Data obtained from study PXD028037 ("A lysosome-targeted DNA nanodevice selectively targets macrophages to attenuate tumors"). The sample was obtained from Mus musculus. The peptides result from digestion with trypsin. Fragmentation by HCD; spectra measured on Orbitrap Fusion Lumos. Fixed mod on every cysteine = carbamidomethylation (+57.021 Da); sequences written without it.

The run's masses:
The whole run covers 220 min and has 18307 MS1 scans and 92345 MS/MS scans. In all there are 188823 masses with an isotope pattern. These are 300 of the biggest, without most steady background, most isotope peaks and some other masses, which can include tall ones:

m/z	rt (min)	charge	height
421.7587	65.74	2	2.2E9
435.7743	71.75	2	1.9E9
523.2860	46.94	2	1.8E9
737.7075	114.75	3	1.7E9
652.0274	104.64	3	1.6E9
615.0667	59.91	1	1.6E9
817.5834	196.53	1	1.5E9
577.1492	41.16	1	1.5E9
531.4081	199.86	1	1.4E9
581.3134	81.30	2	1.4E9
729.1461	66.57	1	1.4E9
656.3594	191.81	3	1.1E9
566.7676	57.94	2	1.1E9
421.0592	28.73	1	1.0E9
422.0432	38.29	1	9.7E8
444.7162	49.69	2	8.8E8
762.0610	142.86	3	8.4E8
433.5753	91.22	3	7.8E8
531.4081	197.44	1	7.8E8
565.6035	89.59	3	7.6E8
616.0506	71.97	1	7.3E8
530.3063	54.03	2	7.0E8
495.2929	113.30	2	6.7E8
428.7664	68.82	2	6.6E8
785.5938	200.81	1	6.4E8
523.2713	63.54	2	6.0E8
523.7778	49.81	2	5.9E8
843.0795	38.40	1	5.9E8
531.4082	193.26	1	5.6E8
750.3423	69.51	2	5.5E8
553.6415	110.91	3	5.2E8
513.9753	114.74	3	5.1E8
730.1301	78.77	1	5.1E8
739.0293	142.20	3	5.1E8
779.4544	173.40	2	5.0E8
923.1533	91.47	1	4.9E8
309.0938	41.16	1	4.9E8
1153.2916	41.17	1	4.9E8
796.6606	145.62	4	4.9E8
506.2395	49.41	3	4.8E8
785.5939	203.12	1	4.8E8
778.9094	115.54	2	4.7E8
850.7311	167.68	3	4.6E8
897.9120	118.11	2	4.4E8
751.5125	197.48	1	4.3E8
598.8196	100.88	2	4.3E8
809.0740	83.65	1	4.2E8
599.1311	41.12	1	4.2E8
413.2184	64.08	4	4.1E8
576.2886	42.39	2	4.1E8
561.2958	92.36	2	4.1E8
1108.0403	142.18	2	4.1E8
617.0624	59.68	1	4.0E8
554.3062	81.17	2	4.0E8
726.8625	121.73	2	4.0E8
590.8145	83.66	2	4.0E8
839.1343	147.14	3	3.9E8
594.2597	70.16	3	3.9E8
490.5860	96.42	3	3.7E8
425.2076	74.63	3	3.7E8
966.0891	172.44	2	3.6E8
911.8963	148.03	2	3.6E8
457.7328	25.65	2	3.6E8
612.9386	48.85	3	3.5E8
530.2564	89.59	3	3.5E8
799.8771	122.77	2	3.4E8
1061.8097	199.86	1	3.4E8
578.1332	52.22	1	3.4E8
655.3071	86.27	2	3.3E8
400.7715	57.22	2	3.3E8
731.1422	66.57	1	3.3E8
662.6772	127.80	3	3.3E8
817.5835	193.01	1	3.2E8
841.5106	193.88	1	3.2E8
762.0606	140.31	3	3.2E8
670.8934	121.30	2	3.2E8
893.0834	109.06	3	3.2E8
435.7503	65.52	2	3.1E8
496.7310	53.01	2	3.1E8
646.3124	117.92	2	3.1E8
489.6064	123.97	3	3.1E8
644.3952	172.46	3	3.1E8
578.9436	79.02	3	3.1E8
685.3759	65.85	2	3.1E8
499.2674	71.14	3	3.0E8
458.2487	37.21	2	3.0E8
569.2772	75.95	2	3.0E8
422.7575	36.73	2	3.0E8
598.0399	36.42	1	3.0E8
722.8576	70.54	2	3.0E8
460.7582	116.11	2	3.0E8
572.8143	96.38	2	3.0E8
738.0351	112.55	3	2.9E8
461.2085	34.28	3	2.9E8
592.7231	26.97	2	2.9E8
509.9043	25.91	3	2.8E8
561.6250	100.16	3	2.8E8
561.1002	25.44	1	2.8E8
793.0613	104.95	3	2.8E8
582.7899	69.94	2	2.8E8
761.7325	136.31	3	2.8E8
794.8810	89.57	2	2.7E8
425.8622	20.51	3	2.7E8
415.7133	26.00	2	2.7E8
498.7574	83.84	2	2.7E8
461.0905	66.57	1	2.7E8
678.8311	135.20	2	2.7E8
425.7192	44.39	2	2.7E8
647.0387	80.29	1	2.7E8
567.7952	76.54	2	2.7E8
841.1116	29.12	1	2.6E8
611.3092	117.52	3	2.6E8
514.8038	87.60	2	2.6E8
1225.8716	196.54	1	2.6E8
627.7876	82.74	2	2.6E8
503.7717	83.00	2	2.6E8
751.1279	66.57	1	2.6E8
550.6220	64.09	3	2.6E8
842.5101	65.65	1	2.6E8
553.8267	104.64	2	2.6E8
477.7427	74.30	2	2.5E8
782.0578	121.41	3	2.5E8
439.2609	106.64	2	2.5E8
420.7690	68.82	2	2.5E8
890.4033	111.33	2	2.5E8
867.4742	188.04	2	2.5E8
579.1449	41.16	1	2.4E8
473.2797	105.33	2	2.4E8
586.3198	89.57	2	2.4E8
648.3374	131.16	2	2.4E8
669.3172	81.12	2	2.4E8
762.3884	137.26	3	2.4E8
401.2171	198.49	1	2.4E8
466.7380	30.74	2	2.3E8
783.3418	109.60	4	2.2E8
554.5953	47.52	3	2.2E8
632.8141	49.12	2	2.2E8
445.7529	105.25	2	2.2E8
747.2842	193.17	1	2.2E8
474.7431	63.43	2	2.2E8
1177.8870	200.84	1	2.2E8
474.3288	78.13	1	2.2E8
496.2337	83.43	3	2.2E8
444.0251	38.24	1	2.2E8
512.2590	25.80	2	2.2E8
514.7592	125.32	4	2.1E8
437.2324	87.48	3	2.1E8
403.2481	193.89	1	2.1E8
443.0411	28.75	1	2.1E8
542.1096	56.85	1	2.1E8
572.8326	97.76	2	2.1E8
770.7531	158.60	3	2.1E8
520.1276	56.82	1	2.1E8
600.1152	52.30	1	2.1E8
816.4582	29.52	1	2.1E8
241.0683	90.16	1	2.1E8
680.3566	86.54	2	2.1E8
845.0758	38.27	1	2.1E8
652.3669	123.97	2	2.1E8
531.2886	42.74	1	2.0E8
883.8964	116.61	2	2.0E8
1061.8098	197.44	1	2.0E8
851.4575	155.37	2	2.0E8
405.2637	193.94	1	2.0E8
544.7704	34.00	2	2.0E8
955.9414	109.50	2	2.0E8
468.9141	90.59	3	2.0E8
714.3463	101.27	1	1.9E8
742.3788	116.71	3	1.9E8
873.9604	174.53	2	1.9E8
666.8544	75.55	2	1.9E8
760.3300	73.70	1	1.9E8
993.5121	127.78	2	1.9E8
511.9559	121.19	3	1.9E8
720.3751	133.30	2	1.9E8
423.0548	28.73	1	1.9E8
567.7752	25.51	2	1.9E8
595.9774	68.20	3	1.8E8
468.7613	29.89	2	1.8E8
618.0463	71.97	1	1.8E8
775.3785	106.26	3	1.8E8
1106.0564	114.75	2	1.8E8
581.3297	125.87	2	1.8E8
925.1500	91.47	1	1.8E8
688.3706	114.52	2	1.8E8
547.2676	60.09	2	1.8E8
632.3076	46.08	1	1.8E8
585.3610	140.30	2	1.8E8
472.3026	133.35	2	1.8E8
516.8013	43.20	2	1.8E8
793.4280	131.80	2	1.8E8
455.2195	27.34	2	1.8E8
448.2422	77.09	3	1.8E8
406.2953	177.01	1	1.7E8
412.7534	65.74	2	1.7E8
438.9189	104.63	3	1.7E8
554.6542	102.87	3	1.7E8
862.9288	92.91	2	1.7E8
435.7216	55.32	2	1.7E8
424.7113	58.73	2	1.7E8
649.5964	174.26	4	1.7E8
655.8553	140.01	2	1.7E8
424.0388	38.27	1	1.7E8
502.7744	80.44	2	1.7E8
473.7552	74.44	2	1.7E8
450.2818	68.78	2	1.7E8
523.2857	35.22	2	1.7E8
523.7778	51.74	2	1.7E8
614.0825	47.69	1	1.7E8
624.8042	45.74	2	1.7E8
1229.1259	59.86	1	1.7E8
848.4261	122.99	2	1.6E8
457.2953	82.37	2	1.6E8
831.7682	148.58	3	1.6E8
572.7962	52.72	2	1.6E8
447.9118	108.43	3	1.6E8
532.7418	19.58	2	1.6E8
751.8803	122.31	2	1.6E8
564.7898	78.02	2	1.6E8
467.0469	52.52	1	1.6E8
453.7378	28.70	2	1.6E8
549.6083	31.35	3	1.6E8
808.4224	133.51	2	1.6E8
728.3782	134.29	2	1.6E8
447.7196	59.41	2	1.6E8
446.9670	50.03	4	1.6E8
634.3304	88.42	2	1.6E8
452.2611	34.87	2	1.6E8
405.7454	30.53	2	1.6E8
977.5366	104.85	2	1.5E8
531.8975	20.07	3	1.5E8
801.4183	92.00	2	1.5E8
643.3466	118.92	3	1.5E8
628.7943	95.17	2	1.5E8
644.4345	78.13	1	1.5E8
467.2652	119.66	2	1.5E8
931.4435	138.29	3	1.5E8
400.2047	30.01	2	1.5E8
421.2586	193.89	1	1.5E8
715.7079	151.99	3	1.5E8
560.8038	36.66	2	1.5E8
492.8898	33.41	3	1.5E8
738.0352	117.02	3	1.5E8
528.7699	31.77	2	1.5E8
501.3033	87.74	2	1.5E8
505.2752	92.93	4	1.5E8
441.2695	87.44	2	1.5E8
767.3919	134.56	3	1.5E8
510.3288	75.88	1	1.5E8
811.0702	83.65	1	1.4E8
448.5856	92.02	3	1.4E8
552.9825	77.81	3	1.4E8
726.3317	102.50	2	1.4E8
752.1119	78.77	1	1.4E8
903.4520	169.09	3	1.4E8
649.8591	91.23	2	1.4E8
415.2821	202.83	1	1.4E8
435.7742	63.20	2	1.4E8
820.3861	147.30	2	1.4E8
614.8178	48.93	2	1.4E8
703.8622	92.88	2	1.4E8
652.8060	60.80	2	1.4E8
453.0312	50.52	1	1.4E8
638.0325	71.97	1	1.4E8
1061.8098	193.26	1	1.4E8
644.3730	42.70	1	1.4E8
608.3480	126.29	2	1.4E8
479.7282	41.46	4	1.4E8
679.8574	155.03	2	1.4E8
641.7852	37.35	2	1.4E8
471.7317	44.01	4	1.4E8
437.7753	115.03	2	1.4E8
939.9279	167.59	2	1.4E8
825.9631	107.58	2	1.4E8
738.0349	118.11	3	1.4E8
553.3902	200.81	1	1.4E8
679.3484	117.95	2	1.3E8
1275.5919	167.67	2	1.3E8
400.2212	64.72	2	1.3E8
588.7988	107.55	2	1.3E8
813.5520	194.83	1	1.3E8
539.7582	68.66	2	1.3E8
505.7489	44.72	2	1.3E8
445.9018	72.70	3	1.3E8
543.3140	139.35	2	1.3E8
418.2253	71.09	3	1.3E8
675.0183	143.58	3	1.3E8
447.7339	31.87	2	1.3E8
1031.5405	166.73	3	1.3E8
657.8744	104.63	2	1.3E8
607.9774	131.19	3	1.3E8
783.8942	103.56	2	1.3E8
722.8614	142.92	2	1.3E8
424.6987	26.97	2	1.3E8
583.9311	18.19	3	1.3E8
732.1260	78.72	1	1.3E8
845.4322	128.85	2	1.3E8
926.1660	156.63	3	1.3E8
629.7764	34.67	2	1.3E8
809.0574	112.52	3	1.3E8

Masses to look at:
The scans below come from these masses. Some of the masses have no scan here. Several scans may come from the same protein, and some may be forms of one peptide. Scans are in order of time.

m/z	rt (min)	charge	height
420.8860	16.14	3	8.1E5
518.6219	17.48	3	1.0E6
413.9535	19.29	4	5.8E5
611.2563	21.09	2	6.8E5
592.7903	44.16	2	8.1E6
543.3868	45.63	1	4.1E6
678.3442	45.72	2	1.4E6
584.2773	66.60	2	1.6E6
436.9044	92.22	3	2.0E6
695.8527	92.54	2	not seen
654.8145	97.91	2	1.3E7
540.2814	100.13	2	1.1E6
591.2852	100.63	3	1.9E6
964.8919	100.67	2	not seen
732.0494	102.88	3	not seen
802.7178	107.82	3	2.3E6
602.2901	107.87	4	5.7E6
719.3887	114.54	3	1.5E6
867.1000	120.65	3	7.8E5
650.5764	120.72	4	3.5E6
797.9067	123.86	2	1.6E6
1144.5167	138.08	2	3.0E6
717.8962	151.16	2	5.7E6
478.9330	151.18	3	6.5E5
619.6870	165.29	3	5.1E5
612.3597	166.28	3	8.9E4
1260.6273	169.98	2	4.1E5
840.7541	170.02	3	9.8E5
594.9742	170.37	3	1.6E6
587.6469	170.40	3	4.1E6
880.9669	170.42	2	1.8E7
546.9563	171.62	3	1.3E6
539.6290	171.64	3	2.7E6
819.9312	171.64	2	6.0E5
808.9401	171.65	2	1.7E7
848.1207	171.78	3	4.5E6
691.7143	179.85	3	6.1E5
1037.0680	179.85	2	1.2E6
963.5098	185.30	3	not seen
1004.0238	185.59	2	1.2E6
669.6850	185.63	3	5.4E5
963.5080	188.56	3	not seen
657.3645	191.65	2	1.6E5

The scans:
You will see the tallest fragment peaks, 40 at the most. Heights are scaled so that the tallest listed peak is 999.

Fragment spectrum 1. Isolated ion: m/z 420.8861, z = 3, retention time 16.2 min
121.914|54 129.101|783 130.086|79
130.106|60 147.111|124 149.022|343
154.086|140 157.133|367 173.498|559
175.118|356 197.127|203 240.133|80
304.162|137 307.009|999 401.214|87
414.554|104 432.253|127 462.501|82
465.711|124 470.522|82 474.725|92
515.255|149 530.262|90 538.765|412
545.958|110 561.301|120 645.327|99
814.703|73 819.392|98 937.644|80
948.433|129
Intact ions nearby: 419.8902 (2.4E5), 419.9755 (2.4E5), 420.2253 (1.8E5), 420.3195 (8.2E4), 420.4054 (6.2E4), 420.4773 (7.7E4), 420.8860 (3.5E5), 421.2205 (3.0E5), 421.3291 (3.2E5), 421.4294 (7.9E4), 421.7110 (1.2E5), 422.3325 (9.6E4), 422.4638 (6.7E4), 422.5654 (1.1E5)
Peptide matches:
1) ALKEEEEKER [99%]
From: Ribonucleoside-diphosphate reductase large subunit (Rrm1, P07742)
Peak labels:
  538.765 y8^2
  157.133 a2
  175.118 y1
  304.162 y2
  948.433 y7
  432.253 y3
  465.711 y7-H2O^2
  561.301 y4
  819.392 y6
  474.725 y7^2

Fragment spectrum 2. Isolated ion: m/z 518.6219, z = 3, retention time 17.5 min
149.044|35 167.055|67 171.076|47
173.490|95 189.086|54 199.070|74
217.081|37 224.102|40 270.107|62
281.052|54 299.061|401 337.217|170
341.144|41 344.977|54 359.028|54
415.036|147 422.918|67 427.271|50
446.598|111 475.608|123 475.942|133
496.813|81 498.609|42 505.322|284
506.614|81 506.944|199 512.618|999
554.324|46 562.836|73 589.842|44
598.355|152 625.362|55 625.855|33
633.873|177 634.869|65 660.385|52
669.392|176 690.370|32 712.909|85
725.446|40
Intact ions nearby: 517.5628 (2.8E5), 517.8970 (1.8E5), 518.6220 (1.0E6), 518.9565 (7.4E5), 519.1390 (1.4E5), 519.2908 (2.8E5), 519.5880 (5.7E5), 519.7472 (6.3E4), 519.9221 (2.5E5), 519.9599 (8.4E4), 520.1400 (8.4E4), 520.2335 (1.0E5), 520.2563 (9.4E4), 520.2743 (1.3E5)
Peptide matches:
1) ESAAADKRPTVRPR [99%]
From: NADH dehydrogenase [ubiquinone] iron-sulfur protein 3, mitochondrial (Ndufs3, Q9DCT2)
Peak labels:
  512.618 precursor-H2O^3
  505.322 y8^2
  633.873 y11^2
  669.392 y12^2
  598.355 y10^2
  475.942 y13^3 isotope
  475.608 y13^3
  446.598 y12^3
  712.909 y13^2
  496.813 y8-NH3^2
  199.070 b2-H2O
  562.836 y9^2
  422.918 y11^3
  270.107 b3-H2O
  625.362 y11-NH3^2
  189.086 a2
  660.385 y12-H2O^2
  554.324 y9-NH3^2
  589.842 y10-NH3^2
  341.144 b4-H2O
  725.446 y6
  217.081 b2
  690.370 b13^2

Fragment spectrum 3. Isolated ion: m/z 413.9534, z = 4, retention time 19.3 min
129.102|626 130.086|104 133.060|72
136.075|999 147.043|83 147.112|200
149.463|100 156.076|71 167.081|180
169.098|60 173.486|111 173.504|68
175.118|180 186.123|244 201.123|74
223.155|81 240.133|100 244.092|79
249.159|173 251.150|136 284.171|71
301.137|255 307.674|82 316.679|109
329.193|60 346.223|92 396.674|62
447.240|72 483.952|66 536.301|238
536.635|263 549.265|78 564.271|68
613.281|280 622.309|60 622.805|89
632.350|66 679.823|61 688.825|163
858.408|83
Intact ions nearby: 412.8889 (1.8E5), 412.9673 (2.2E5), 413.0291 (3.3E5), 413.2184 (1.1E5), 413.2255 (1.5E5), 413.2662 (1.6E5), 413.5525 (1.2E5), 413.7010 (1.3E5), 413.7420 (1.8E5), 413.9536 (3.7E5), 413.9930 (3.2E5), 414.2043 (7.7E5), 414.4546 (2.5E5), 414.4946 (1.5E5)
Peptide matches:
1) YLDQEKEDGKYHK [90%]
From: MIT domain-containing protein 1 (Mitd1, Q8VDV8)
Peak labels:
  136.075 immonium Y
  129.102 y1-H2O
  147.112 y1
  249.159 a2
  688.825 y11^2
  316.679 y5^2
  130.086 y1-NH3
  858.408 y7-H2O
  284.171 y2
  632.350 y5
  679.823 y11-H2O^2
  622.309 y10-H2O^2

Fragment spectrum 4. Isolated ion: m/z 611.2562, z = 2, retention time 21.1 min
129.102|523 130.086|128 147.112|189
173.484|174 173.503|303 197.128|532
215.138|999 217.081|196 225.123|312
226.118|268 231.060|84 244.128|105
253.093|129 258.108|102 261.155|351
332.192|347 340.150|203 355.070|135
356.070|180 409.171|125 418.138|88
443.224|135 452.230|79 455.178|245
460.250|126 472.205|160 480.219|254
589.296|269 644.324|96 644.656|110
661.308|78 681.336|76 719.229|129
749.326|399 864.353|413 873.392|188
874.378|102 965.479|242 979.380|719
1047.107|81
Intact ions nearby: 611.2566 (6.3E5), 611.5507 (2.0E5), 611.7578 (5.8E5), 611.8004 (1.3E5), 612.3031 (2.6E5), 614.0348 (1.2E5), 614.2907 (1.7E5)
Peptide matches:
1) ELDDCEQANK [99%]
From: ERO1-like protein beta (Ero1b, Q8R2E9)
Peak labels:
  215.138 a2
  979.380 y8
  129.102 y1-H2O
  864.353 y7
  749.326 y6
  261.155 y2
  332.192 y3
  225.123 b2-H2O
  589.296 y5
  455.178 b4-H2O
  340.150 b3-H2O
  147.112 y1
  443.224 y4-NH3
  130.086 y1-NH3
  460.250 y4
  244.128 y2-NH3
  258.108 int EQ
  418.138 int CEQ
  231.060 int DD

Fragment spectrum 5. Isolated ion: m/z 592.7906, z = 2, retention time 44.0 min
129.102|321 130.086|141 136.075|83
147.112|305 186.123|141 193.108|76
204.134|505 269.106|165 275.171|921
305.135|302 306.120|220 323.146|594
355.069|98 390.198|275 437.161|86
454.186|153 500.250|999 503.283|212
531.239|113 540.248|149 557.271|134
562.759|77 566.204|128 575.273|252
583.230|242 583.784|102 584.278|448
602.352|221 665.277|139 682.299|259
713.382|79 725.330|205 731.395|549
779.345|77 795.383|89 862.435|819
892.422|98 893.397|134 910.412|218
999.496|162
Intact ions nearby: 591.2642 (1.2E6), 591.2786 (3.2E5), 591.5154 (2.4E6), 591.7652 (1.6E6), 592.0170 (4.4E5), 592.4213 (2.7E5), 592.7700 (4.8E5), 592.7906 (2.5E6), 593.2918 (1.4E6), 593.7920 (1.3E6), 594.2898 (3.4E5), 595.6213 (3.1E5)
Peptide matches:
1) ANHMEVLDAGK [99%]
From: Purine nucleoside phosphorylase (Pnp, P23492)
Peak labels:
  500.250 y9^2
  275.171 y3
  862.435 y8
  323.146 b3
  731.395 y7
  204.134 y2
  584.278 precursor-NH3^2
  129.102 y1-H2O
  147.112 y1
  305.135 b3-H2O
  390.198 y4
  682.299 b6
  583.230 b5
  602.352 y6
  306.120 b3-NH3
  910.412 b8
  503.283 y5
  269.106 int HM
  999.496 y9
  454.186 b4
  130.086 y1-NH3
  186.123 y2-H2O
  665.277 b6-NH3
  557.271 y10^2
  566.204 b5-NH3
  583.784 precursor-H2O^2
  795.383 b7
  437.161 b4-NH3
  713.382 y7-H2O

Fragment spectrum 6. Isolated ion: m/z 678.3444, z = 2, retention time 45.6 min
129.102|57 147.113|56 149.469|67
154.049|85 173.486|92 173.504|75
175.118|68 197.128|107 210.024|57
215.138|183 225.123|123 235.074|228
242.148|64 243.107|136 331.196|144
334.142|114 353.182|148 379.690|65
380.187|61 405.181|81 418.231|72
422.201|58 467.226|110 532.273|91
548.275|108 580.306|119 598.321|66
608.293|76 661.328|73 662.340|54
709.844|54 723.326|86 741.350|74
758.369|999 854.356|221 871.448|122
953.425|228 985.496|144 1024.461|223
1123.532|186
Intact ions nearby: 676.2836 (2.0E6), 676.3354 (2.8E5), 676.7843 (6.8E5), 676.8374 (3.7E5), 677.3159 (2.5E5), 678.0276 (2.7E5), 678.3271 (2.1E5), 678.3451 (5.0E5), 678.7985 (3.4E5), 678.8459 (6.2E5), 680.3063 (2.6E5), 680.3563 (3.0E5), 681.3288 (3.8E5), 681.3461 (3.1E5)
Peptide matches:
1) EIQNLPENSPSK [99%]
From: ERO1-like protein beta (Ero1b, Q8R2E9)
Peak labels:
  758.369 y7
  215.138 a2
  353.182 b3-H2O
  331.196 y3
  985.496 y9
  243.107 int QN
  225.123 b2-H2O
  871.448 y8
  580.306 b5-H2O
  467.226 b4-H2O
  548.275 y10-H2O^2
  532.273 y5
  741.350 y7-NH3
  661.328 y6
  418.231 y4
  598.321 b5
  379.690 y7^2
  242.148 int IQ
  129.102 y1-H2O
  147.113 y1
Probably co-isolated: SM[Oxidation]VAVMDSDTTGK, 2+, precursor 679.30. Ions: b2 235.074, b3 334.142, b4 405.181, y6 608.293, y8 854.356, y9 953.425, y10 1024.461, y11 1123.532

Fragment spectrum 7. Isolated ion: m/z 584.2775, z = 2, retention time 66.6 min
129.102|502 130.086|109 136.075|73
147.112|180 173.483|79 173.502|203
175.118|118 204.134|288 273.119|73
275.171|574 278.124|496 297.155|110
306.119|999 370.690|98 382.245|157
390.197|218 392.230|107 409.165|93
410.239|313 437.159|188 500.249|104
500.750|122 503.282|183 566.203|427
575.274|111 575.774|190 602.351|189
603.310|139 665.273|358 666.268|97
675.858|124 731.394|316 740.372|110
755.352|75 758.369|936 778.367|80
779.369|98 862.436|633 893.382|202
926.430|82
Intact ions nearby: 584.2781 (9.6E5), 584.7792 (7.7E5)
Against scan 5, this peptide measures about 17.03 Da lighter. The peaks in common include that scan's y2, y3, y4, y5, y6, y7, y8 and y9^2. Moved by the same mass: scan 5's b3 to 306.119, b4 to 437.159, b5 to 566.203, b6 to 665.273, b8 to 893.382.
Peptide matches:
1) AN[Ammonia-loss]HMEVLDAGK [75%]
From: Purine nucleoside phosphorylase (Pnp, P23492), if the peptide is right
Peak labels:
  306.119 b3
  862.436 y8
  275.171 y3
  129.102 y1-H2O
  278.124 a3
  566.203 b5
  665.273 b6
  731.394 y7
  204.134 y2
  390.197 y4
  893.382 b8
  602.351 y6
  437.159 b4
  503.282 y5
  147.112 y1
  500.750 y9^2 isotope
  575.274 precursor-H2O^2
  130.086 y1-NH3
  500.249 y9^2
  409.165 a4

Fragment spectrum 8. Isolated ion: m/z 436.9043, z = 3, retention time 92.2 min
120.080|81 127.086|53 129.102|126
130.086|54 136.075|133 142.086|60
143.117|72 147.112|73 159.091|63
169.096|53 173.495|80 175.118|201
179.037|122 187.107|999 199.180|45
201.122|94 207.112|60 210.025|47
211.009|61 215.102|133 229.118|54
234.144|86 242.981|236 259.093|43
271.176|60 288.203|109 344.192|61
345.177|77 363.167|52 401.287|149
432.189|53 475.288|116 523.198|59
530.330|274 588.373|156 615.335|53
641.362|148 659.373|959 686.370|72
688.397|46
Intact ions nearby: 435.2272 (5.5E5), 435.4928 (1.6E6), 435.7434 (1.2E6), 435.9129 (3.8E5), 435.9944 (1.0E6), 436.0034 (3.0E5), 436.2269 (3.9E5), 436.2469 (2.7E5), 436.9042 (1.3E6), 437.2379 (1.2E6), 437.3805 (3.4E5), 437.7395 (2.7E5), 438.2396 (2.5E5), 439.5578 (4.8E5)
Peptide matches:
1) AYQCVVLLQSK [99%]
From: Arginine--tRNA ligase, cytoplasmic (Rars1, Q9D0I9)
Peak labels:
  588.373 y5
  136.075 immonium Y
  129.102 y1-H2O
  475.288 y4
  234.144 y2
  345.177 y3-NH3
  147.112 y1
  344.192 y3-H2O
  207.112 a2
  523.198 b4
  130.086 y1-NH3
  363.167 b3

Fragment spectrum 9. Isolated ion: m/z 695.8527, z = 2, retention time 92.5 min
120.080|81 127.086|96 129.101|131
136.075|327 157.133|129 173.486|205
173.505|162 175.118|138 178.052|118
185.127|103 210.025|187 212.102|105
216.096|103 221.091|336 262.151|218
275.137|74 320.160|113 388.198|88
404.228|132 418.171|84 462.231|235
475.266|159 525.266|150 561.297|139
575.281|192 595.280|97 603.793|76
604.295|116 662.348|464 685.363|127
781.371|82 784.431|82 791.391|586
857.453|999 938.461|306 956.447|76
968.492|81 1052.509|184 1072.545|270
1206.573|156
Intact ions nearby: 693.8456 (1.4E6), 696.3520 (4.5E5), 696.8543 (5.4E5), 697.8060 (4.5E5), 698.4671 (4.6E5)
Peptide matches:
1) LAGPNFETVAESR [99%]
From: Purine nucleoside phosphorylase (Pnp, P23492)
Peak labels:
  791.391 y7
  662.348 y6
  938.461 y8
  462.231 y4
  262.151 y2
  575.281 y10^2
  1052.509 y9
  1206.573 y11
  561.297 y5
  175.118 y1
  157.133 a2
  212.102 int PN
  185.127 b2
  595.280 y11-NH3^2
  120.080 immonium F
  603.793 y11^2

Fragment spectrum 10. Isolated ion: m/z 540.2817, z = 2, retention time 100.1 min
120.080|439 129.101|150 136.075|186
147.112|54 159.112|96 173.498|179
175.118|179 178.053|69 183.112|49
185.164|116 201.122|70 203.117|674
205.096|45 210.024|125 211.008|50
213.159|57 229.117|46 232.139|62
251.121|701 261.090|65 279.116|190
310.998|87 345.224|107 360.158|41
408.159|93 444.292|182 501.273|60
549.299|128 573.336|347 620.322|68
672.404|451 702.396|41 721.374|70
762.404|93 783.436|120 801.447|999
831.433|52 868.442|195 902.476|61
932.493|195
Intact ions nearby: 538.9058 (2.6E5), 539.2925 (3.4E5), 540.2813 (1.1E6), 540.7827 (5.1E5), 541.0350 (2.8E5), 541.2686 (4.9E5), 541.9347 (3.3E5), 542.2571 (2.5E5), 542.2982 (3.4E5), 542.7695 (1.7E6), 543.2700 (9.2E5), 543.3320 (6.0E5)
Peptide matches:
1) FMEVEVAVR [99%]
From: Exportin-T (Xpot, Q9CRT8)
Peak labels:
  801.447 y7
  251.121 a2
  672.404 y6
  120.080 immonium F
  573.336 y5
  932.493 y8
  279.116 b2
  444.292 y4
  175.118 y1
  783.436 y7-H2O
  345.224 y3
  408.159 b3
  201.122 int EV-CO
  261.090 int ME
  229.117 int EV
  360.158 int MEV

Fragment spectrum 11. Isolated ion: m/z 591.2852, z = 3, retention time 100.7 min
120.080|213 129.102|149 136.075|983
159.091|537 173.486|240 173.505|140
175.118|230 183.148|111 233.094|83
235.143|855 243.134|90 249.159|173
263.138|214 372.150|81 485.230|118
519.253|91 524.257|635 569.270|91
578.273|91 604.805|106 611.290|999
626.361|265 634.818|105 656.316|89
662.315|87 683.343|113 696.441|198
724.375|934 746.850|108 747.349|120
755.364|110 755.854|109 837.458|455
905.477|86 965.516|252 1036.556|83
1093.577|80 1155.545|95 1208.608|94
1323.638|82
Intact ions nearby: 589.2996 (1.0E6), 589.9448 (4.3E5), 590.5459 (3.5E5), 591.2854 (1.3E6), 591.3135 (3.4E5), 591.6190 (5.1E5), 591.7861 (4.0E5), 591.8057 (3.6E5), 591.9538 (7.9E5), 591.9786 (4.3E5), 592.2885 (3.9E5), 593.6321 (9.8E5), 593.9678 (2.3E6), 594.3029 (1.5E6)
Peptide matches:
1) VYWDN[Deamidated]GAQIISPHDR [99%]
From: Phosphopentomutase (Pgm2, Q7TSV4)
Peak labels:
  611.290 y5
  136.075 immonium Y
  724.375 y6
  235.143 a2
  524.257 y4
  159.091 immonium W
  837.458 y7
  965.516 y8
  175.118 y1
  263.138 b2
  747.349 y13-NH3^2 isotope
  755.364 y13^2
  746.850 y13-NH3^2
  604.805 y11^2
  1208.608 y11
  662.315 y12^2
  1036.556 y9
  1323.638 y12
  372.150 int N[Deamidated]GAQ
  1093.577 y10

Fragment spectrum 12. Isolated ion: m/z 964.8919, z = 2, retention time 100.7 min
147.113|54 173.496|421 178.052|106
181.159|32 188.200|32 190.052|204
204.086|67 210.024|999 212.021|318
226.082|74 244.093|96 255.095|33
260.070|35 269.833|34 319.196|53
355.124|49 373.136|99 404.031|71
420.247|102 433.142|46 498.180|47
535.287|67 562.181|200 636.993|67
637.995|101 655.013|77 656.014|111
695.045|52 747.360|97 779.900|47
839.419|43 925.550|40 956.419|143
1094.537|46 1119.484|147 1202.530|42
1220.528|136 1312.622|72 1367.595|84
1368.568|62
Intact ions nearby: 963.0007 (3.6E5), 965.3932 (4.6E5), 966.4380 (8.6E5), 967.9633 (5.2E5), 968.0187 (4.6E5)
Peptide matches:
1) [Acetyl]-M[Oxidation]ENEFTYEDYETTAK [99%]
From: Purine nucleoside phosphorylase (Pnp, P23492)
Peak labels:
  190.052 b1
  562.181 b4
  1119.484 y9
  956.419 y8
  1220.528 y10
  420.247 y4
  373.136 int ENE
  1367.595 y11
  147.113 y1
  319.196 y3
  355.124 int ENE-H2O
  498.180 b4-CH4SO
  433.142 b3
  1202.530 y10-H2O
  255.095 b2-CH4SO

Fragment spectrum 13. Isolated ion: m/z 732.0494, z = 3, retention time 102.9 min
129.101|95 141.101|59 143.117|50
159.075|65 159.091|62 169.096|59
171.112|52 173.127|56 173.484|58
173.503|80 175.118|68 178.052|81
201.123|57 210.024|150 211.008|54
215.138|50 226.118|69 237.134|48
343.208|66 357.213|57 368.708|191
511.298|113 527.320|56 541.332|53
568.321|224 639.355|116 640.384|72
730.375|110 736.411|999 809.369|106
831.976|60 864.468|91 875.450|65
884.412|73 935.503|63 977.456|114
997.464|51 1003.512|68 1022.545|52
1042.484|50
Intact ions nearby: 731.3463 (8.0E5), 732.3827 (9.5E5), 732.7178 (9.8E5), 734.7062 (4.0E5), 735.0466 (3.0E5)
Peptide matches:
1) IGSVLAVCETAASAQPAGPAPAR [99%]
From: RNA polymerase II subunit A C-terminal domain phosphatase (Ctdp1, Q7TSG2)
Peak labels:
  736.411 y8
  568.321 y6
  368.708 y8^2
  639.355 y7
  511.298 y5
  864.468 y9
  226.118 int QP
  175.118 y1
  1003.512 y21-H2O^2
  343.208 y3
  159.075 int AS
  935.503 y10
  141.101 int PA-CO
  169.096 int PA
  357.213 b4
  541.332 b6
  171.112 b2
  1022.545 y11
  143.117 a2

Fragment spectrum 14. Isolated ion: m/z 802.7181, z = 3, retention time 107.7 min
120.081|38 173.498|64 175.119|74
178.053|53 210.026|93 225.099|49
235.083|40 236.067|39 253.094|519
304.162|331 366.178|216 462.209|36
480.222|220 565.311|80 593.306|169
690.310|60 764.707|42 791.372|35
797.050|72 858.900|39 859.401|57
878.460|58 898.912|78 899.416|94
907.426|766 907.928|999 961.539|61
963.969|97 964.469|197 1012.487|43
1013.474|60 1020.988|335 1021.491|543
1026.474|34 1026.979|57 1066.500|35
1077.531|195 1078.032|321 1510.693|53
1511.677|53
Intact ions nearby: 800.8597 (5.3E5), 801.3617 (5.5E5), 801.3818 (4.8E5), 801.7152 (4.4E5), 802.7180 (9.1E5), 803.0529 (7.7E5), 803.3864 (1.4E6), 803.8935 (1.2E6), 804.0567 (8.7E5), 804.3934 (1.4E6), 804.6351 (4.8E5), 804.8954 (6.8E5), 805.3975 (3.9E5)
Peptide matches:
1) DHINLPGFCGQNPLRGPNDER [90%]
From: Purine nucleoside phosphorylase (Pnp, P23492)
Peak labels:
  907.928 y16^2 isotope
  907.426 y16^2
  1021.491 y18^2 isotope
  253.094 b2
  1020.988 y18^2
  304.162 y2
  1078.032 y19^2 isotope
  480.222 b4
  366.178 b3
  964.469 y17^2 isotope
  1077.531 y19^2
  593.306 b5
  963.969 y17^2
  899.416 y16-NH3^2 isotope
  565.311 a5
  898.912 y16-NH3^2
  175.119 y1
  797.050 precursor-NH3^3
  859.401 y15^2 isotope
  225.099 a2
  235.083 b2-H2O
  858.900 y15^2
  120.081 immonium F
  462.209 b4-H2O

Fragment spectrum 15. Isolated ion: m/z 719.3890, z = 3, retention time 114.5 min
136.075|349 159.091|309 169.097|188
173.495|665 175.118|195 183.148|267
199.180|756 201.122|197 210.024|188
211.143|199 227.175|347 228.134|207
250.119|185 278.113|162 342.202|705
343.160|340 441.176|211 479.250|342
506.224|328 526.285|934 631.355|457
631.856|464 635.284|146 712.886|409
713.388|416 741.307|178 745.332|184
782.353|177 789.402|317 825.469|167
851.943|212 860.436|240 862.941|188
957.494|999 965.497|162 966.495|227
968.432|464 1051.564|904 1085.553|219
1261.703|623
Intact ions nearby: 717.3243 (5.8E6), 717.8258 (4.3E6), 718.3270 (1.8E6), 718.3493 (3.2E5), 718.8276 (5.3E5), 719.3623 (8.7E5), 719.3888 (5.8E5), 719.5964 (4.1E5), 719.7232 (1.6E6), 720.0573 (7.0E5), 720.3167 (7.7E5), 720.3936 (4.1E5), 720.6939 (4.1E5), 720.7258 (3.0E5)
Peptide matches:
1) IIDINYYPIPEAHLSNKR [90%]
From: Ribonucleoside-diphosphate reductase large subunit (Rrm1, P07742)
Peak labels:
  526.285 y9^2
  1051.564 y9
  199.180 a2
  342.202 b3
  1261.703 y11
  631.856 y11^2 isotope
  631.355 y11^2
  713.388 precursor-H2O^3
  712.886 y12^2
  136.075 immonium Y
  227.175 b2
  343.160 int DIN
  506.224 int DINY
  183.148 int PI-CO
  441.176 int NYY
  228.134 int IN
  211.143 int PI
  201.122 int LS
  175.118 y1
  250.119 int NY-CO
  825.469 y7
  278.113 int NY
  965.497 y16^2
Probably co-isolated: SNCNVAVINVGAPAAGMNAAVR, 3+, precursor 719.36. Ions: b7 745.332, y8 789.402, y9 860.436, y10 957.494, y12 1085.553

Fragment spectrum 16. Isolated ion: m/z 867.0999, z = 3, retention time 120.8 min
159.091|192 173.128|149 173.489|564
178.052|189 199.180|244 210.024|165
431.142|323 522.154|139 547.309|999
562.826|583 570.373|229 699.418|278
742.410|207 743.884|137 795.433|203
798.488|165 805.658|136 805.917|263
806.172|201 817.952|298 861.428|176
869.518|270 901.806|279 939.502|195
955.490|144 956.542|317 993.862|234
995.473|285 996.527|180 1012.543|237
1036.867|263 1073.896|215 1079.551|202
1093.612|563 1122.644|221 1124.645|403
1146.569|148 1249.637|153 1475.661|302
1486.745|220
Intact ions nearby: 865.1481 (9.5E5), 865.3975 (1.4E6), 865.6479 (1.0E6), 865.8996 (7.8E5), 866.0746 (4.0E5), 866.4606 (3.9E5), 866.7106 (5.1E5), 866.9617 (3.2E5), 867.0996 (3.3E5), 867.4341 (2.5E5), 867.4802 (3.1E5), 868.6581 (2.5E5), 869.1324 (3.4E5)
Peptide matches:
1) ERPGLIEFEECDPASAVEGIKPR [90%]
From: F-BAR domain only protein 2 (Fcho2, Q3UQN2)
Peak labels:
  562.826 y11^2
  1124.645 y11
  956.542 y9
  1475.661 b12
  699.418 y6
  869.518 y8
  570.373 y5
  795.433 b7
  861.428 precursor-NH3^3
  798.488 y7

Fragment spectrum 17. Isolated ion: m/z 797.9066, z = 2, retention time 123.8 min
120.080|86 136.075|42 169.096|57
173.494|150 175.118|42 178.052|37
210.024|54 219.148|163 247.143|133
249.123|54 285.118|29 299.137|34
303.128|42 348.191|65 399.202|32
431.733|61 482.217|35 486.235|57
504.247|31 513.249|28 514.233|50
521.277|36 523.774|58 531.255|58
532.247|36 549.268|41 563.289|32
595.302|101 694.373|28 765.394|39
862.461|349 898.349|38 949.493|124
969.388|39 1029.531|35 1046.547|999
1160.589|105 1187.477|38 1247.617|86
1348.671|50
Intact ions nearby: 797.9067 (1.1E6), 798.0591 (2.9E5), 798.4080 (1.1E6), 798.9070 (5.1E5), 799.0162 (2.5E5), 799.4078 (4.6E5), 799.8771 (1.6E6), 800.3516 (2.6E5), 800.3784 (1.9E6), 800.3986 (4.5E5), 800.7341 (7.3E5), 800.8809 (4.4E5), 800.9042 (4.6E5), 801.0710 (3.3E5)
Peptide matches:
1) VFTSNPSPAVLCFR [99%]
From: F-BAR domain only protein 2 (Fcho2, Q3UQN2)
Peak labels:
  1046.547 y9
  862.461 y7
  219.148 a2
  247.143 b2
  949.493 y8
  1160.589 y10
  595.302 y4
  120.080 immonium F
  1247.617 y11
  348.191 b3
  431.733 y7^2
  523.774 y9^2
  531.255 b5-H2O
  169.096 int PA
  249.123 int FT
  1348.671 y12
  303.128 int TSN
  175.118 y1
  549.268 b5
  532.247 b5-NH3
  482.217 y3
  1029.531 y9-NH3
  299.137 int SNP
  285.118 int TSN-H2O
  694.373 y5

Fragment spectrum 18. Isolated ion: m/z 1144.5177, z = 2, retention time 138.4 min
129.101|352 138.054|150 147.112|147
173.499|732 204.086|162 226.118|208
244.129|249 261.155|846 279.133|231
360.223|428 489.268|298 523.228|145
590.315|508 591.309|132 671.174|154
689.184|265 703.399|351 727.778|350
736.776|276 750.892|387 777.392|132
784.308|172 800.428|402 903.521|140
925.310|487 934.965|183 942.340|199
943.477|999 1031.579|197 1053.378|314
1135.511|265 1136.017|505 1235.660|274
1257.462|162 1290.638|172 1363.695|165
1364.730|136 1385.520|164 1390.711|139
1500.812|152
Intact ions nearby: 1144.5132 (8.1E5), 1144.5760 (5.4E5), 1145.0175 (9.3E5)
Peptide matches: no peptide assigned

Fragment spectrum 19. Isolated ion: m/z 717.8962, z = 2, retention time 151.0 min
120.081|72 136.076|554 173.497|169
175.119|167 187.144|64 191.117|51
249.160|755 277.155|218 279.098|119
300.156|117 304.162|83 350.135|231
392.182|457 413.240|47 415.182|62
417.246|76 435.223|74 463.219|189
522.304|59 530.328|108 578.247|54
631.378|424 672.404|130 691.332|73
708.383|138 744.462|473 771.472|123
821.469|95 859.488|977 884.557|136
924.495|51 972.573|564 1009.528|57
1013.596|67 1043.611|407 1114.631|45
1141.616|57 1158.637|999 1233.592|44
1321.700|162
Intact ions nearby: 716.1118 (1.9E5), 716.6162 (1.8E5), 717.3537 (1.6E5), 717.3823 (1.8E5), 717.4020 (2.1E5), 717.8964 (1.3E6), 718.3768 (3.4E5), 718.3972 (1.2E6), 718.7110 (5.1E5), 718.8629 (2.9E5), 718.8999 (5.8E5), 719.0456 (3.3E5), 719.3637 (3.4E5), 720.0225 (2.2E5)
Peptide matches:
1) IYDALDITLIER [99%]
From: Arginine--tRNA ligase, cytoplasmic (Rars1, Q9D0I9)
Peak labels:
  1158.637 y10
  859.488 y7
  249.160 a2
  972.573 y8
  136.076 immonium Y
  744.462 y6
  392.182 b3
  631.378 y5
  1043.611 y9
  350.135 int YDA
  277.155 b2
  463.219 b4
  175.119 y1
  1321.700 y11
  279.098 int YD
  300.156 int DAL
  530.328 y4
  304.162 y2
  417.246 y3
  435.223 a4
  691.332 b6
  415.182 int DALD
  522.304 y9^2
  1141.616 y10-NH3
  413.240 int ALDI
Probably co-isolated: AFTTELVVEAVVR, 2+, precursor 717.40. Ions: y6 672.404, y7 771.472, y8 884.557, y9 1013.596

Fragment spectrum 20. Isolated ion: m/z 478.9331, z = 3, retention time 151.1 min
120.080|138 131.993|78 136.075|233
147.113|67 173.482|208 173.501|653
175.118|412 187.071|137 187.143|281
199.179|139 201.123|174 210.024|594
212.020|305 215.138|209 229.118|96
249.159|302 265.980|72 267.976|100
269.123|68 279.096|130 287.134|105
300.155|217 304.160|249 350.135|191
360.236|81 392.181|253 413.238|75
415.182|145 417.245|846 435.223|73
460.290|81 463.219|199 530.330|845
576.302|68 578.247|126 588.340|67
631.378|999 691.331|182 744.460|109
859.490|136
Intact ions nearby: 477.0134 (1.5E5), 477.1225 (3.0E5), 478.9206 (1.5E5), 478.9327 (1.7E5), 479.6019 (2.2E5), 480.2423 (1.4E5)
The same neutral mass as scan 19, at another charge and at about the same time. The peaks in common include scan 19's b6, y1, y2, y3, y4, y5, y6 and y7.
Peptide matches:
1) IYDALDITLIER [99%]
From: Arginine--tRNA ligase, cytoplasmic (Rars1, Q9D0I9)
Peak labels:
  631.378 y5
  417.245 y3
  530.330 y4
  175.118 y1
  249.159 a2
  187.143 int IT-CO
  392.181 b3
  304.160 y2
  136.075 immonium Y
  300.155 int DAL
  215.138 int IT
  463.219 b4
  350.135 int YDA
  691.331 b6
  201.123 int LD-CO
  415.182 int DALD
  187.071 int DA
  859.490 y7
  279.096 int YD
  744.460 y6
  287.134 y2-NH3
  229.118 int LD
  413.238 int ALDI
  435.223 a4
  576.302 b5

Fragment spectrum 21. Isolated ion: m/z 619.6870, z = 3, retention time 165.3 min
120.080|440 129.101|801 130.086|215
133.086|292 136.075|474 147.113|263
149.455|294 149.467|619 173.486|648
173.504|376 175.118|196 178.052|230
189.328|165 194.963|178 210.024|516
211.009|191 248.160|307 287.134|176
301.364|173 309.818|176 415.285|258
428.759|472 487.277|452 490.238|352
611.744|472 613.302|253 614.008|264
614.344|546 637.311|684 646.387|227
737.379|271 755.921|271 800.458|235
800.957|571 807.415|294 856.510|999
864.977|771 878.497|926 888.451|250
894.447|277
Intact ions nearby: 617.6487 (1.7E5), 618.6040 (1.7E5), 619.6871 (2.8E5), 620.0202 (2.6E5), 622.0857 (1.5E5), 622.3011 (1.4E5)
Peptide matches:
1) KEGGLGPLNIPLLADVTK and a sodium ion in place of a proton (+21.982 Da), position not fixed by the fragments [40%]
From: Peroxiredoxin-2 (Prdx2, Q61171), if the peptide is right
Peak labels:
  856.510 y8
  129.101 y1-H2O
  864.977 y17^2
  614.344 precursor-NH3^3 isotope
  428.759 y8^2
  248.160 y2
  755.921 b15^2
  614.008 precursor-NH3^3
  147.113 y1
  888.451 b9
  130.086 y1-NH3

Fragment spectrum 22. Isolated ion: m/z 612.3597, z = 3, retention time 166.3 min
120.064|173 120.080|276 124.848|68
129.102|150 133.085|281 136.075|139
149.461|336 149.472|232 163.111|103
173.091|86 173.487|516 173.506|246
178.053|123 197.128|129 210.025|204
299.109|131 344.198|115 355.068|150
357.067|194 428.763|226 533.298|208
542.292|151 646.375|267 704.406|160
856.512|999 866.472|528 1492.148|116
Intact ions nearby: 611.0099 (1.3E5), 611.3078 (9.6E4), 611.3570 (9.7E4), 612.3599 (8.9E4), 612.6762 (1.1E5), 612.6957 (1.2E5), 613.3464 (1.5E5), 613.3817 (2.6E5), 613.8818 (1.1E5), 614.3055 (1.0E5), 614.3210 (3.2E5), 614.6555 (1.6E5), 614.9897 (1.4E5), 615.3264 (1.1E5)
Peptide matches:
1) KEGGLGPLNIPLLADVTK [90%]
From: Peroxiredoxin-2 (Prdx2, Q61171)
Peak labels:
  856.512 y8
  866.472 b9
  646.375 y6
  428.763 y8^2
  533.298 y5
  542.292 b6
  129.102 y1-H2O

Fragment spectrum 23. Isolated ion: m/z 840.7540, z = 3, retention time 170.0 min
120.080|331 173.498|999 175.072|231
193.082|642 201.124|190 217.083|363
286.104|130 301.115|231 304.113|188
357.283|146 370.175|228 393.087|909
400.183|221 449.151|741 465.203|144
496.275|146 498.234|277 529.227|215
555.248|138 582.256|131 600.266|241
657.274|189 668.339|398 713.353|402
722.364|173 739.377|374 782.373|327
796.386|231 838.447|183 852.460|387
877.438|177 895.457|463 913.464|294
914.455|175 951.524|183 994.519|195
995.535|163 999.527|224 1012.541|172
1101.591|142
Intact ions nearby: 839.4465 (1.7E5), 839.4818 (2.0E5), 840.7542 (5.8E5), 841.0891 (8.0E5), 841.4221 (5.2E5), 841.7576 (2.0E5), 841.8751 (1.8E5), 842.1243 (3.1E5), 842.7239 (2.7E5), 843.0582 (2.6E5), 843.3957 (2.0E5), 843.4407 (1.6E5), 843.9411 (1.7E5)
Peptide matches:
1) GGGEVEALTVVPSGQQGLAIFTSESS [90%]
From: Interferon-induced 35 kDa protein homolog (Ifi35, Q9D8C4)
Peak labels:
  193.082 y2
  895.457 b10-H2O
  713.353 b8
  120.080 immonium F
  913.464 b10
  498.234 int PSGQQ
  600.266 b7
  796.386 b9-H2O
  175.072 y2-H2O
  301.115 b4
  370.175 int PSGQ
  400.183 b5
  529.227 b6
  994.519 b11-H2O
  657.274 y6
  304.113 y3-H2O
  1012.541 b11
  465.203 int FTSE
  582.256 b7-H2O

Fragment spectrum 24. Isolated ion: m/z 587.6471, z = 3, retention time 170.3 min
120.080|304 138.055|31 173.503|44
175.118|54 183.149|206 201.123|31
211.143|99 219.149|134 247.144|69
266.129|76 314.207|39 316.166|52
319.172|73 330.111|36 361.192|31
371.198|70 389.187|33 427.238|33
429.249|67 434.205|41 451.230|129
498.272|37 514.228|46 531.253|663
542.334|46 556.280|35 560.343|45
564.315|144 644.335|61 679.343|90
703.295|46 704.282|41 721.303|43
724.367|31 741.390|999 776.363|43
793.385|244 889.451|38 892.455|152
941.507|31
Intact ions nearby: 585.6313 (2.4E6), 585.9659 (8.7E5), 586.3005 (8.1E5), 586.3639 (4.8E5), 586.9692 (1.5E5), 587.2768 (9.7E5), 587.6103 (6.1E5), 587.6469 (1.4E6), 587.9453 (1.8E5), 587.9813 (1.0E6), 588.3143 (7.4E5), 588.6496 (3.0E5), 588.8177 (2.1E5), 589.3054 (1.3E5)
Peptide matches:
1) FVSILMESIPLPDRGS [99%]
From: Purine nucleoside phosphorylase (Pnp, P23492)
Peak labels:
  741.390 y7
  531.253 y5
  120.080 immonium F
  183.149 int IP-CO
  219.149 a2
  211.143 int IP
  266.129 y5^2
  319.172 y3
  371.198 y7^2
  247.144 b2
  429.249 b4-H2O
  644.335 y6
  316.166 b3-H2O
  542.334 b5-H2O
  514.228 y5-NH3
  560.343 b5
  314.207 int SIL
  889.451 b8-H2O
  941.507 y9
  724.367 y7-NH3
  201.123 int SI

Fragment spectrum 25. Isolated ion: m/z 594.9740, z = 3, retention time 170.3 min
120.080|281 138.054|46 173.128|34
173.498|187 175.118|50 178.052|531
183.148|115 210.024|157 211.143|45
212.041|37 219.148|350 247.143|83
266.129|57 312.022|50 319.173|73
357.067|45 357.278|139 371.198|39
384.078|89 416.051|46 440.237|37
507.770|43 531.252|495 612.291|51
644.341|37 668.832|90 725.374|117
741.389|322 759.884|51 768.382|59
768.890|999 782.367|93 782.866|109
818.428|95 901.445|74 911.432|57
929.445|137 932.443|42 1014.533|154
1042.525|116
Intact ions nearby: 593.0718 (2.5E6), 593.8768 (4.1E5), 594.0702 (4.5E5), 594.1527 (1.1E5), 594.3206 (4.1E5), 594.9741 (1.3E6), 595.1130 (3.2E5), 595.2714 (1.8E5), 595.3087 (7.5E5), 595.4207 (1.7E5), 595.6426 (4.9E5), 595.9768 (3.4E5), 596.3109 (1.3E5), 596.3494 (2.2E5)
Relative to scan 24, this peptide measures about 21.98 Da heavier. Shared peaks include scan 24's b2, y3, y5, y5^2, y6, y7 and y7^2.
Peptide matches:
1) FVSILMESIPLPDRGS plus a sodium ion in place of a proton (+21.982 Da), site not determined [90%]
From: Purine nucleoside phosphorylase (Pnp, P23492)
Peak labels:
  768.890 y14^2
  531.252 y5
  219.148 a2
  741.389 y7
  120.080 immonium F
  1014.533 a9
  929.445 b8
  725.374 y13^2
  1042.525 b9
  183.148 int IP-CO
  818.428 y15^2
  668.832 y12^2
  247.143 b2
  901.445 a8
  319.173 y3
  911.432 b8-H2O
  266.129 y5^2
  612.291 y11^2
  759.884 y14-H2O^2
  211.143 int IP
  371.198 y7^2
  644.341 y6

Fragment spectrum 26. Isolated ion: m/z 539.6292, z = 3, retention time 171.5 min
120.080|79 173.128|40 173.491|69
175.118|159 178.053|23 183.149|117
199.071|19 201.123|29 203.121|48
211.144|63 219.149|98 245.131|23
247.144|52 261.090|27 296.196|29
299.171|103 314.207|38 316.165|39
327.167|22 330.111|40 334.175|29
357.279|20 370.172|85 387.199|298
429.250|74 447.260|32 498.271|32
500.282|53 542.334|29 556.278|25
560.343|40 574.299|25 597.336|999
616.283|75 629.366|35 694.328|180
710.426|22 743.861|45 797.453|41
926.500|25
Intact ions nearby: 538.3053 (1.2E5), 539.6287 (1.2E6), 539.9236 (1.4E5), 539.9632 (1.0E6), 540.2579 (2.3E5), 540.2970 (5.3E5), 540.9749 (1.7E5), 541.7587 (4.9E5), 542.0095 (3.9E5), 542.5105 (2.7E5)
Compared with scan 24, this peptide measures about 144.05 Da lighter. The peaks in common include that scan's b2 and b5. Moved by the same mass, divided by the ion's charge: that scan's y3 to 175.118 (y1 here), y5 to 387.199 (y3 here), y6 to 500.282 (y4 here), y7 to 597.336 (y5 here), y7^2 to 299.171 (y5^2 here).
Peptide matches:
1) FVSILMESIPLPDR [99%]
From: Purine nucleoside phosphorylase (Pnp, P23492)
Peak labels:
  597.336 y5
  387.199 y3
  175.118 y1
  183.149 int IP-CO
  299.171 y5^2
  219.149 a2
  370.172 y3-NH3
  120.080 immonium F
  429.250 b4-H2O
  211.144 int IP
  500.282 y4
  247.144 b2
  797.453 y7
  173.128 int SI-CO
  560.343 b5
  316.165 b3-H2O
  314.207 int SIL
  447.260 b4
  334.175 b3
  296.196 int SIL-H2O
  201.123 int SI
  542.334 b5-H2O
  261.090 int ME
  926.500 y8
  245.131 int LM
  710.426 y6

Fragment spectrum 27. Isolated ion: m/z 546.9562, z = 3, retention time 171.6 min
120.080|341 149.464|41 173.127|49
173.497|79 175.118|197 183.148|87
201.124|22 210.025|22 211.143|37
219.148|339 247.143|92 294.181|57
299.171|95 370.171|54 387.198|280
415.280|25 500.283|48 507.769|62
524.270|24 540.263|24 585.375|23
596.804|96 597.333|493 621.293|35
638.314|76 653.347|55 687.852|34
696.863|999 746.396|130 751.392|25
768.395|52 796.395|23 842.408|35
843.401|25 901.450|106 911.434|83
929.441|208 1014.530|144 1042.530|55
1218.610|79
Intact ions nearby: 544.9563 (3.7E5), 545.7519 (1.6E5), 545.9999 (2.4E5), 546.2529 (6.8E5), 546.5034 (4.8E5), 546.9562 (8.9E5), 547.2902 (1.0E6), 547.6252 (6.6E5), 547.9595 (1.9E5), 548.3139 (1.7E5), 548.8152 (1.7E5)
Compared with scan 26, the neutral mass is about 21.98 Da heavier. Shared peaks include scan 26's b2, y1, y3, y4, y5 and y5^2.
Peptide matches:
1) FVSILMESIPLPDR and a sodium ion in place of a proton (+21.982 Da), position not fixed by the fragments [90%]
From: Purine nucleoside phosphorylase (Pnp, P23492)
Peak labels:
  696.863 y12^2
  597.333 y5
  120.080 immonium F
  219.148 a2
  387.198 y3
  929.441 b8
  175.118 y1
  1014.530 a9
  746.396 y13^2
  901.450 a8
  596.804 y10^2
  299.171 y5^2
  247.143 b2
  183.148 int IP-CO
  911.434 b8-H2O
  653.347 y11^2
  1042.530 b9
  370.171 y3-NH3
  173.127 int SI-CO
  500.283 y4
  211.143 int IP
  842.408 b7
  687.852 y12-H2O^2
  540.263 y9^2
  201.124 int SI

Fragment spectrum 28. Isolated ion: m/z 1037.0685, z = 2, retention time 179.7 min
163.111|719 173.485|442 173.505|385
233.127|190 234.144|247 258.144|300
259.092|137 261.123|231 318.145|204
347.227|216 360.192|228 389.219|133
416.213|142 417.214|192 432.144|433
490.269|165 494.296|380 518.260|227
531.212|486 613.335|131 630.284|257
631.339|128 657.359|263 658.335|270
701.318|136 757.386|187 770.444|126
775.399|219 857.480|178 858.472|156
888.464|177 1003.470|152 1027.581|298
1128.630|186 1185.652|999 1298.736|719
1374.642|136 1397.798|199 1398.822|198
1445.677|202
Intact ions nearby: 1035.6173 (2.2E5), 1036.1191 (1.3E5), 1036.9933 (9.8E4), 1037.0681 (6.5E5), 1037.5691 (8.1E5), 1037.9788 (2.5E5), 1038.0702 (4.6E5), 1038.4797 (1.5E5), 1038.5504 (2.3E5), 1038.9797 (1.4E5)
Peptide matches:
1) TGVTGPYVLGTGLSLYFLSK [99%]
From: ATP synthase peripheral stalk subunit b, mitochondrial (Atp5pb, Q9CQQ7)
Peak labels:
  1185.652 y11
  1298.736 y12
  494.296 y4
  258.144 b3
  1027.581 y9
  657.359 y5
  234.144 y2
  261.123 int PY
  360.192 int PYV
  775.399 b8
  347.227 y3
  318.145 int GPY
  1397.798 y13
  417.214 int GPYV
  233.127 int PY-CO
  757.386 b8-H2O
  1128.630 y10
  857.480 y7
  416.213 b5
  770.444 y6

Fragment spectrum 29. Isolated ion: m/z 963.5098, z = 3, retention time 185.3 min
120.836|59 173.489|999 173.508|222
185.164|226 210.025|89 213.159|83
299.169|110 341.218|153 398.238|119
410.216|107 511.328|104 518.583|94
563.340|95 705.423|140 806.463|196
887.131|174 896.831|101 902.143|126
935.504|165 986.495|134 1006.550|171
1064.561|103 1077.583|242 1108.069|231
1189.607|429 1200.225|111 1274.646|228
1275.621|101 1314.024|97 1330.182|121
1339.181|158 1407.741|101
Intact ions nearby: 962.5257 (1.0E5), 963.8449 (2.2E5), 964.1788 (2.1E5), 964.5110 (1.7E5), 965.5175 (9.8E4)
Peptide matches:
1) VIQGLYSGVTTVELDTLAAETAATLTTK, carrying a sodium ion in place of a proton (+21.982 Da) at an undetermined site [40%]
From: Ribonucleoside-diphosphate reductase large subunit (Rrm1, P07742), if the peptide is right
Peak labels:
  1189.607 y23^2
  1077.583 y11
  1108.069 y22^2
  1274.646 y25^2
  185.164 a2
  806.463 y8
  1006.550 y10
  935.504 y9
  341.218 b3
  705.423 y7
  986.495 y19^2
  1330.182 y26-NH3^2
  398.238 b4
  299.169 int IQG
  511.328 b5
  1064.561 y21^2
  563.340 y5
  213.159 b2

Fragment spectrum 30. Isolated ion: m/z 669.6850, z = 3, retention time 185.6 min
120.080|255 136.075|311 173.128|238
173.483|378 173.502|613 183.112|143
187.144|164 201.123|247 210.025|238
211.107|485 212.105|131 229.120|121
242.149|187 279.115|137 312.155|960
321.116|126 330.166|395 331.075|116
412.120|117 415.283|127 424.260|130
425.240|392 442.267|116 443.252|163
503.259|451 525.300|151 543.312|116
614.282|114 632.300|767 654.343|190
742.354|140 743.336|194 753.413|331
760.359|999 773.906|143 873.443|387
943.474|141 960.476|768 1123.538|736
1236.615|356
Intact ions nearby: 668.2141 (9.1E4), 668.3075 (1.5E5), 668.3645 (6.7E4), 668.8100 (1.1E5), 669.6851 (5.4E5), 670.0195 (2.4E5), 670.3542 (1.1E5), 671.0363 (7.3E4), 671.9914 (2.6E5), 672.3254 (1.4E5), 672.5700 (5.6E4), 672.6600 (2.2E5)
Peptide matches:
1) [Acetyl]-SVTLQTVLYSLQEEQAR [99%]
From: Interferon-induced 35 kDa protein homolog (Ifi35, Q9D8C4)
Peak labels:
  760.359 y6
  312.155 b3-H2O
  960.476 y8
  632.300 y5
  1123.538 y9
  211.107 b2-H2O
  503.259 y4
  330.166 b3
  425.240 b4-H2O
  873.443 y7
  1236.615 y10
  753.413 b7-H2O
  136.075 immonium Y
  201.123 a2
  743.336 y6-NH3
  654.343 b6-H2O
  242.149 int LQ
  443.252 b4
  742.354 y6-H2O
  229.120 b2
  442.267 int VTLQ

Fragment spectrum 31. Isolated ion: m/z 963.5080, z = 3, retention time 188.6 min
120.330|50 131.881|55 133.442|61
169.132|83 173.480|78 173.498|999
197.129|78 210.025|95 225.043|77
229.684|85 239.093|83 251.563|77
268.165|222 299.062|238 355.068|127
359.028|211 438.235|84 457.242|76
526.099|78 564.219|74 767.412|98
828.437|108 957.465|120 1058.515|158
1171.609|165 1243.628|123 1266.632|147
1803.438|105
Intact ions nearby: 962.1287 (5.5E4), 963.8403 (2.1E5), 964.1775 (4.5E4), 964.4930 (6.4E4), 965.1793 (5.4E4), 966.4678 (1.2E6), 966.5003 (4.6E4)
Peptide matches:
1) GPSPVSLGNQDTLPVAIALTESVNAYFK [90%]
From: F-BAR domain only protein 2 (Fcho2, Q3UQN2)
Peak labels:
  268.165 int PVA
  1171.609 y10
  1058.515 y9
  1266.632 b13
  957.465 y8
  828.437 y7
  438.235 b5
  457.242 y3

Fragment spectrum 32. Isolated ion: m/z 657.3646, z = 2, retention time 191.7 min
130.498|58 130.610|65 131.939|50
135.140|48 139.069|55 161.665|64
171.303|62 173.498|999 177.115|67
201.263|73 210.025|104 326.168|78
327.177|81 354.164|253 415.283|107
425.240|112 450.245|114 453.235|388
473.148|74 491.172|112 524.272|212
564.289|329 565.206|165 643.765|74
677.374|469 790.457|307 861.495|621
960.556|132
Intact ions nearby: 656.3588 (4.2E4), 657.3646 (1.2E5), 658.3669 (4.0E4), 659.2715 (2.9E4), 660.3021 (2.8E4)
Peptide matches:
1) [Gln->pyro-Glu]-QEIVALLNAFGR [99%]
From: ERO1-like protein beta (Ero1b, Q8R2E9)
Peak labels:
  861.495 y8
  677.374 y6
  453.235 b4
  564.289 y5
  790.457 y7
  354.164 b3
  524.272 b5
  960.556 y9
  450.245 y4
  425.240 a4
  326.168 a3

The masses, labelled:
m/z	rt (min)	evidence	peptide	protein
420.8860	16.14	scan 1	ALKEEEEKER	Rrm1
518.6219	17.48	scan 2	ESAAADKRPTVRPR	Ndufs3
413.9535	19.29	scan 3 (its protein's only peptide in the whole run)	YLDQEKEDGKYHK	Mitd1 (rests on one peptide)
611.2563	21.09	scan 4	ELDDCEQANK	Ero1b
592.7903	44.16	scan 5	ANHMEVLDAGK	Pnp
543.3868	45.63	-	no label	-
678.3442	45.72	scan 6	EIQNLPENSPSK	Ero1b
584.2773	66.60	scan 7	AN[Ammonia-loss]HMEVLDAGK (uncertain)	Pnp, if the peptide is right
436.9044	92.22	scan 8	AYQCVVLLQSK	Rars1
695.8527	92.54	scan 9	LAGPNFETVAESR	Pnp
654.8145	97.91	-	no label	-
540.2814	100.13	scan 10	FMEVEVAVR	Xpot
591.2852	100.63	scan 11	VYWDN[Deamidated]GAQIISPHDR	Pgm2
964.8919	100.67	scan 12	[Acetyl]-M[Oxidation]ENEFTYEDYETTAK	Pnp
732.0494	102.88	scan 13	IGSVLAVCETAASAQPAGPAPAR	Ctdp1
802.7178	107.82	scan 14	DHINLPGFCGQNPLRGPNDER	Pnp
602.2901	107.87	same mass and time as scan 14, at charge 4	DHINLPGFCGQNPLRGPNDER	Pnp
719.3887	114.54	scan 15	IIDINYYPIPEAHLSNKR	Rrm1
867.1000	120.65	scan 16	ERPGLIEFEECDPASAVEGIKPR	Fcho2
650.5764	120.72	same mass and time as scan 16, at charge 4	ERPGLIEFEECDPASAVEGIKPR	Fcho2
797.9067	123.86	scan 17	VFTSNPSPAVLCFR	Fcho2
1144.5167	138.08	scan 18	no label	-
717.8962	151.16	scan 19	IYDALDITLIER	Rars1
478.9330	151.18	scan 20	IYDALDITLIER	Rars1
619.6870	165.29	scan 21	KEGGLGPLNIPLLADVTK plus a sodium ion in place of a proton (+21.982 Da), site not determined (only a guess)	Prdx2, if the peptide is right
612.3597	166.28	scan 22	KEGGLGPLNIPLLADVTK	Prdx2
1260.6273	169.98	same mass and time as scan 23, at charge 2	GGGEVEALTVVPSGQQGLAIFTSESS	Ifi35
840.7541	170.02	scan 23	GGGEVEALTVVPSGQQGLAIFTSESS	Ifi35
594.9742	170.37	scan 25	FVSILMESIPLPDRGS with a sodium ion in place of a proton (+21.982 Da) (unlocalised)	Pnp
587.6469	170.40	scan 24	FVSILMESIPLPDRGS	Pnp
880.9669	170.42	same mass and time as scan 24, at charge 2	FVSILMESIPLPDRGS	Pnp
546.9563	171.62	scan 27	FVSILMESIPLPDR with a sodium ion in place of a proton (+21.982 Da); the site is not settled	Pnp
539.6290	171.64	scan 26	FVSILMESIPLPDR	Pnp
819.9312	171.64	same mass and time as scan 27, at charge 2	FVSILMESIPLPDR plus a sodium ion in place of a proton (+21.982 Da), site not determined	Pnp
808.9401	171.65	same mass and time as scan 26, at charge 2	FVSILMESIPLPDR	Pnp
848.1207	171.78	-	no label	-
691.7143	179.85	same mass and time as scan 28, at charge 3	TGVTGPYVLGTGLSLYFLSK	Atp5pb
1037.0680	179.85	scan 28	TGVTGPYVLGTGLSLYFLSK	Atp5pb
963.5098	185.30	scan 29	VIQGLYSGVTTVELDTLAAETAATLTTK and a sodium ion in place of a proton (+21.982 Da), position not fixed by the fragments (only a guess)	Rrm1, if the peptide is right
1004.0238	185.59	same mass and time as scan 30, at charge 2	[Acetyl]-SVTLQTVLYSLQEEQAR	Ifi35
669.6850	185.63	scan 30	[Acetyl]-SVTLQTVLYSLQEEQAR	Ifi35
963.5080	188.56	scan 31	GPSPVSLGNQDTLPVAIALTESVNAYFK	Fcho2
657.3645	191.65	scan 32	[Gln->pyro-Glu]-QEIVALLNAFGR	Ero1b

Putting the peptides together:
- Scans 1 and 15: 2 peptides of Ribonucleoside-diphosphate reductase large subunit (Rrm1, P07742). These scans cover residues 480-497 and 763-772 of its 792 residues. Scan 29 may belong here too.
- Scans 4, 6 and 32: 3 peptides of ERO1-like protein beta (Ero1b, Q8R2E9). These scans cover residues 126-135, 419-430 and 437-448 of its 467 residues.
- Scans 5, 9, 12, 14, 24, 25, 26 and 27: 6 peptides of Purine nucleoside phosphorylase (Pnp, P23492). These scans cover residues 1-15, 134-154, 195-207, 255-265 and 274-289 of its 289 residues. Scan 7 may belong here too.
- Scans 8, 19 and 20: 2 peptides of Arginine--tRNA ligase, cytoplasmic (Rars1, Q9D0I9). These scans cover residues 290-300 and 322-333 of its 660 residues.
- Scans 16, 17 and 31: 3 peptides of F-BAR domain only protein 2 (Fcho2, Q3UQN2). These scans cover residues 263-285, 530-557 and 583-596 of its 809 residues.
- Scans 23 and 30: 2 peptides of Interferon-induced 35 kDa protein homolog (Ifi35, Q9D8C4). These scans cover residues 2-18 and 261-286 of its 286 residues.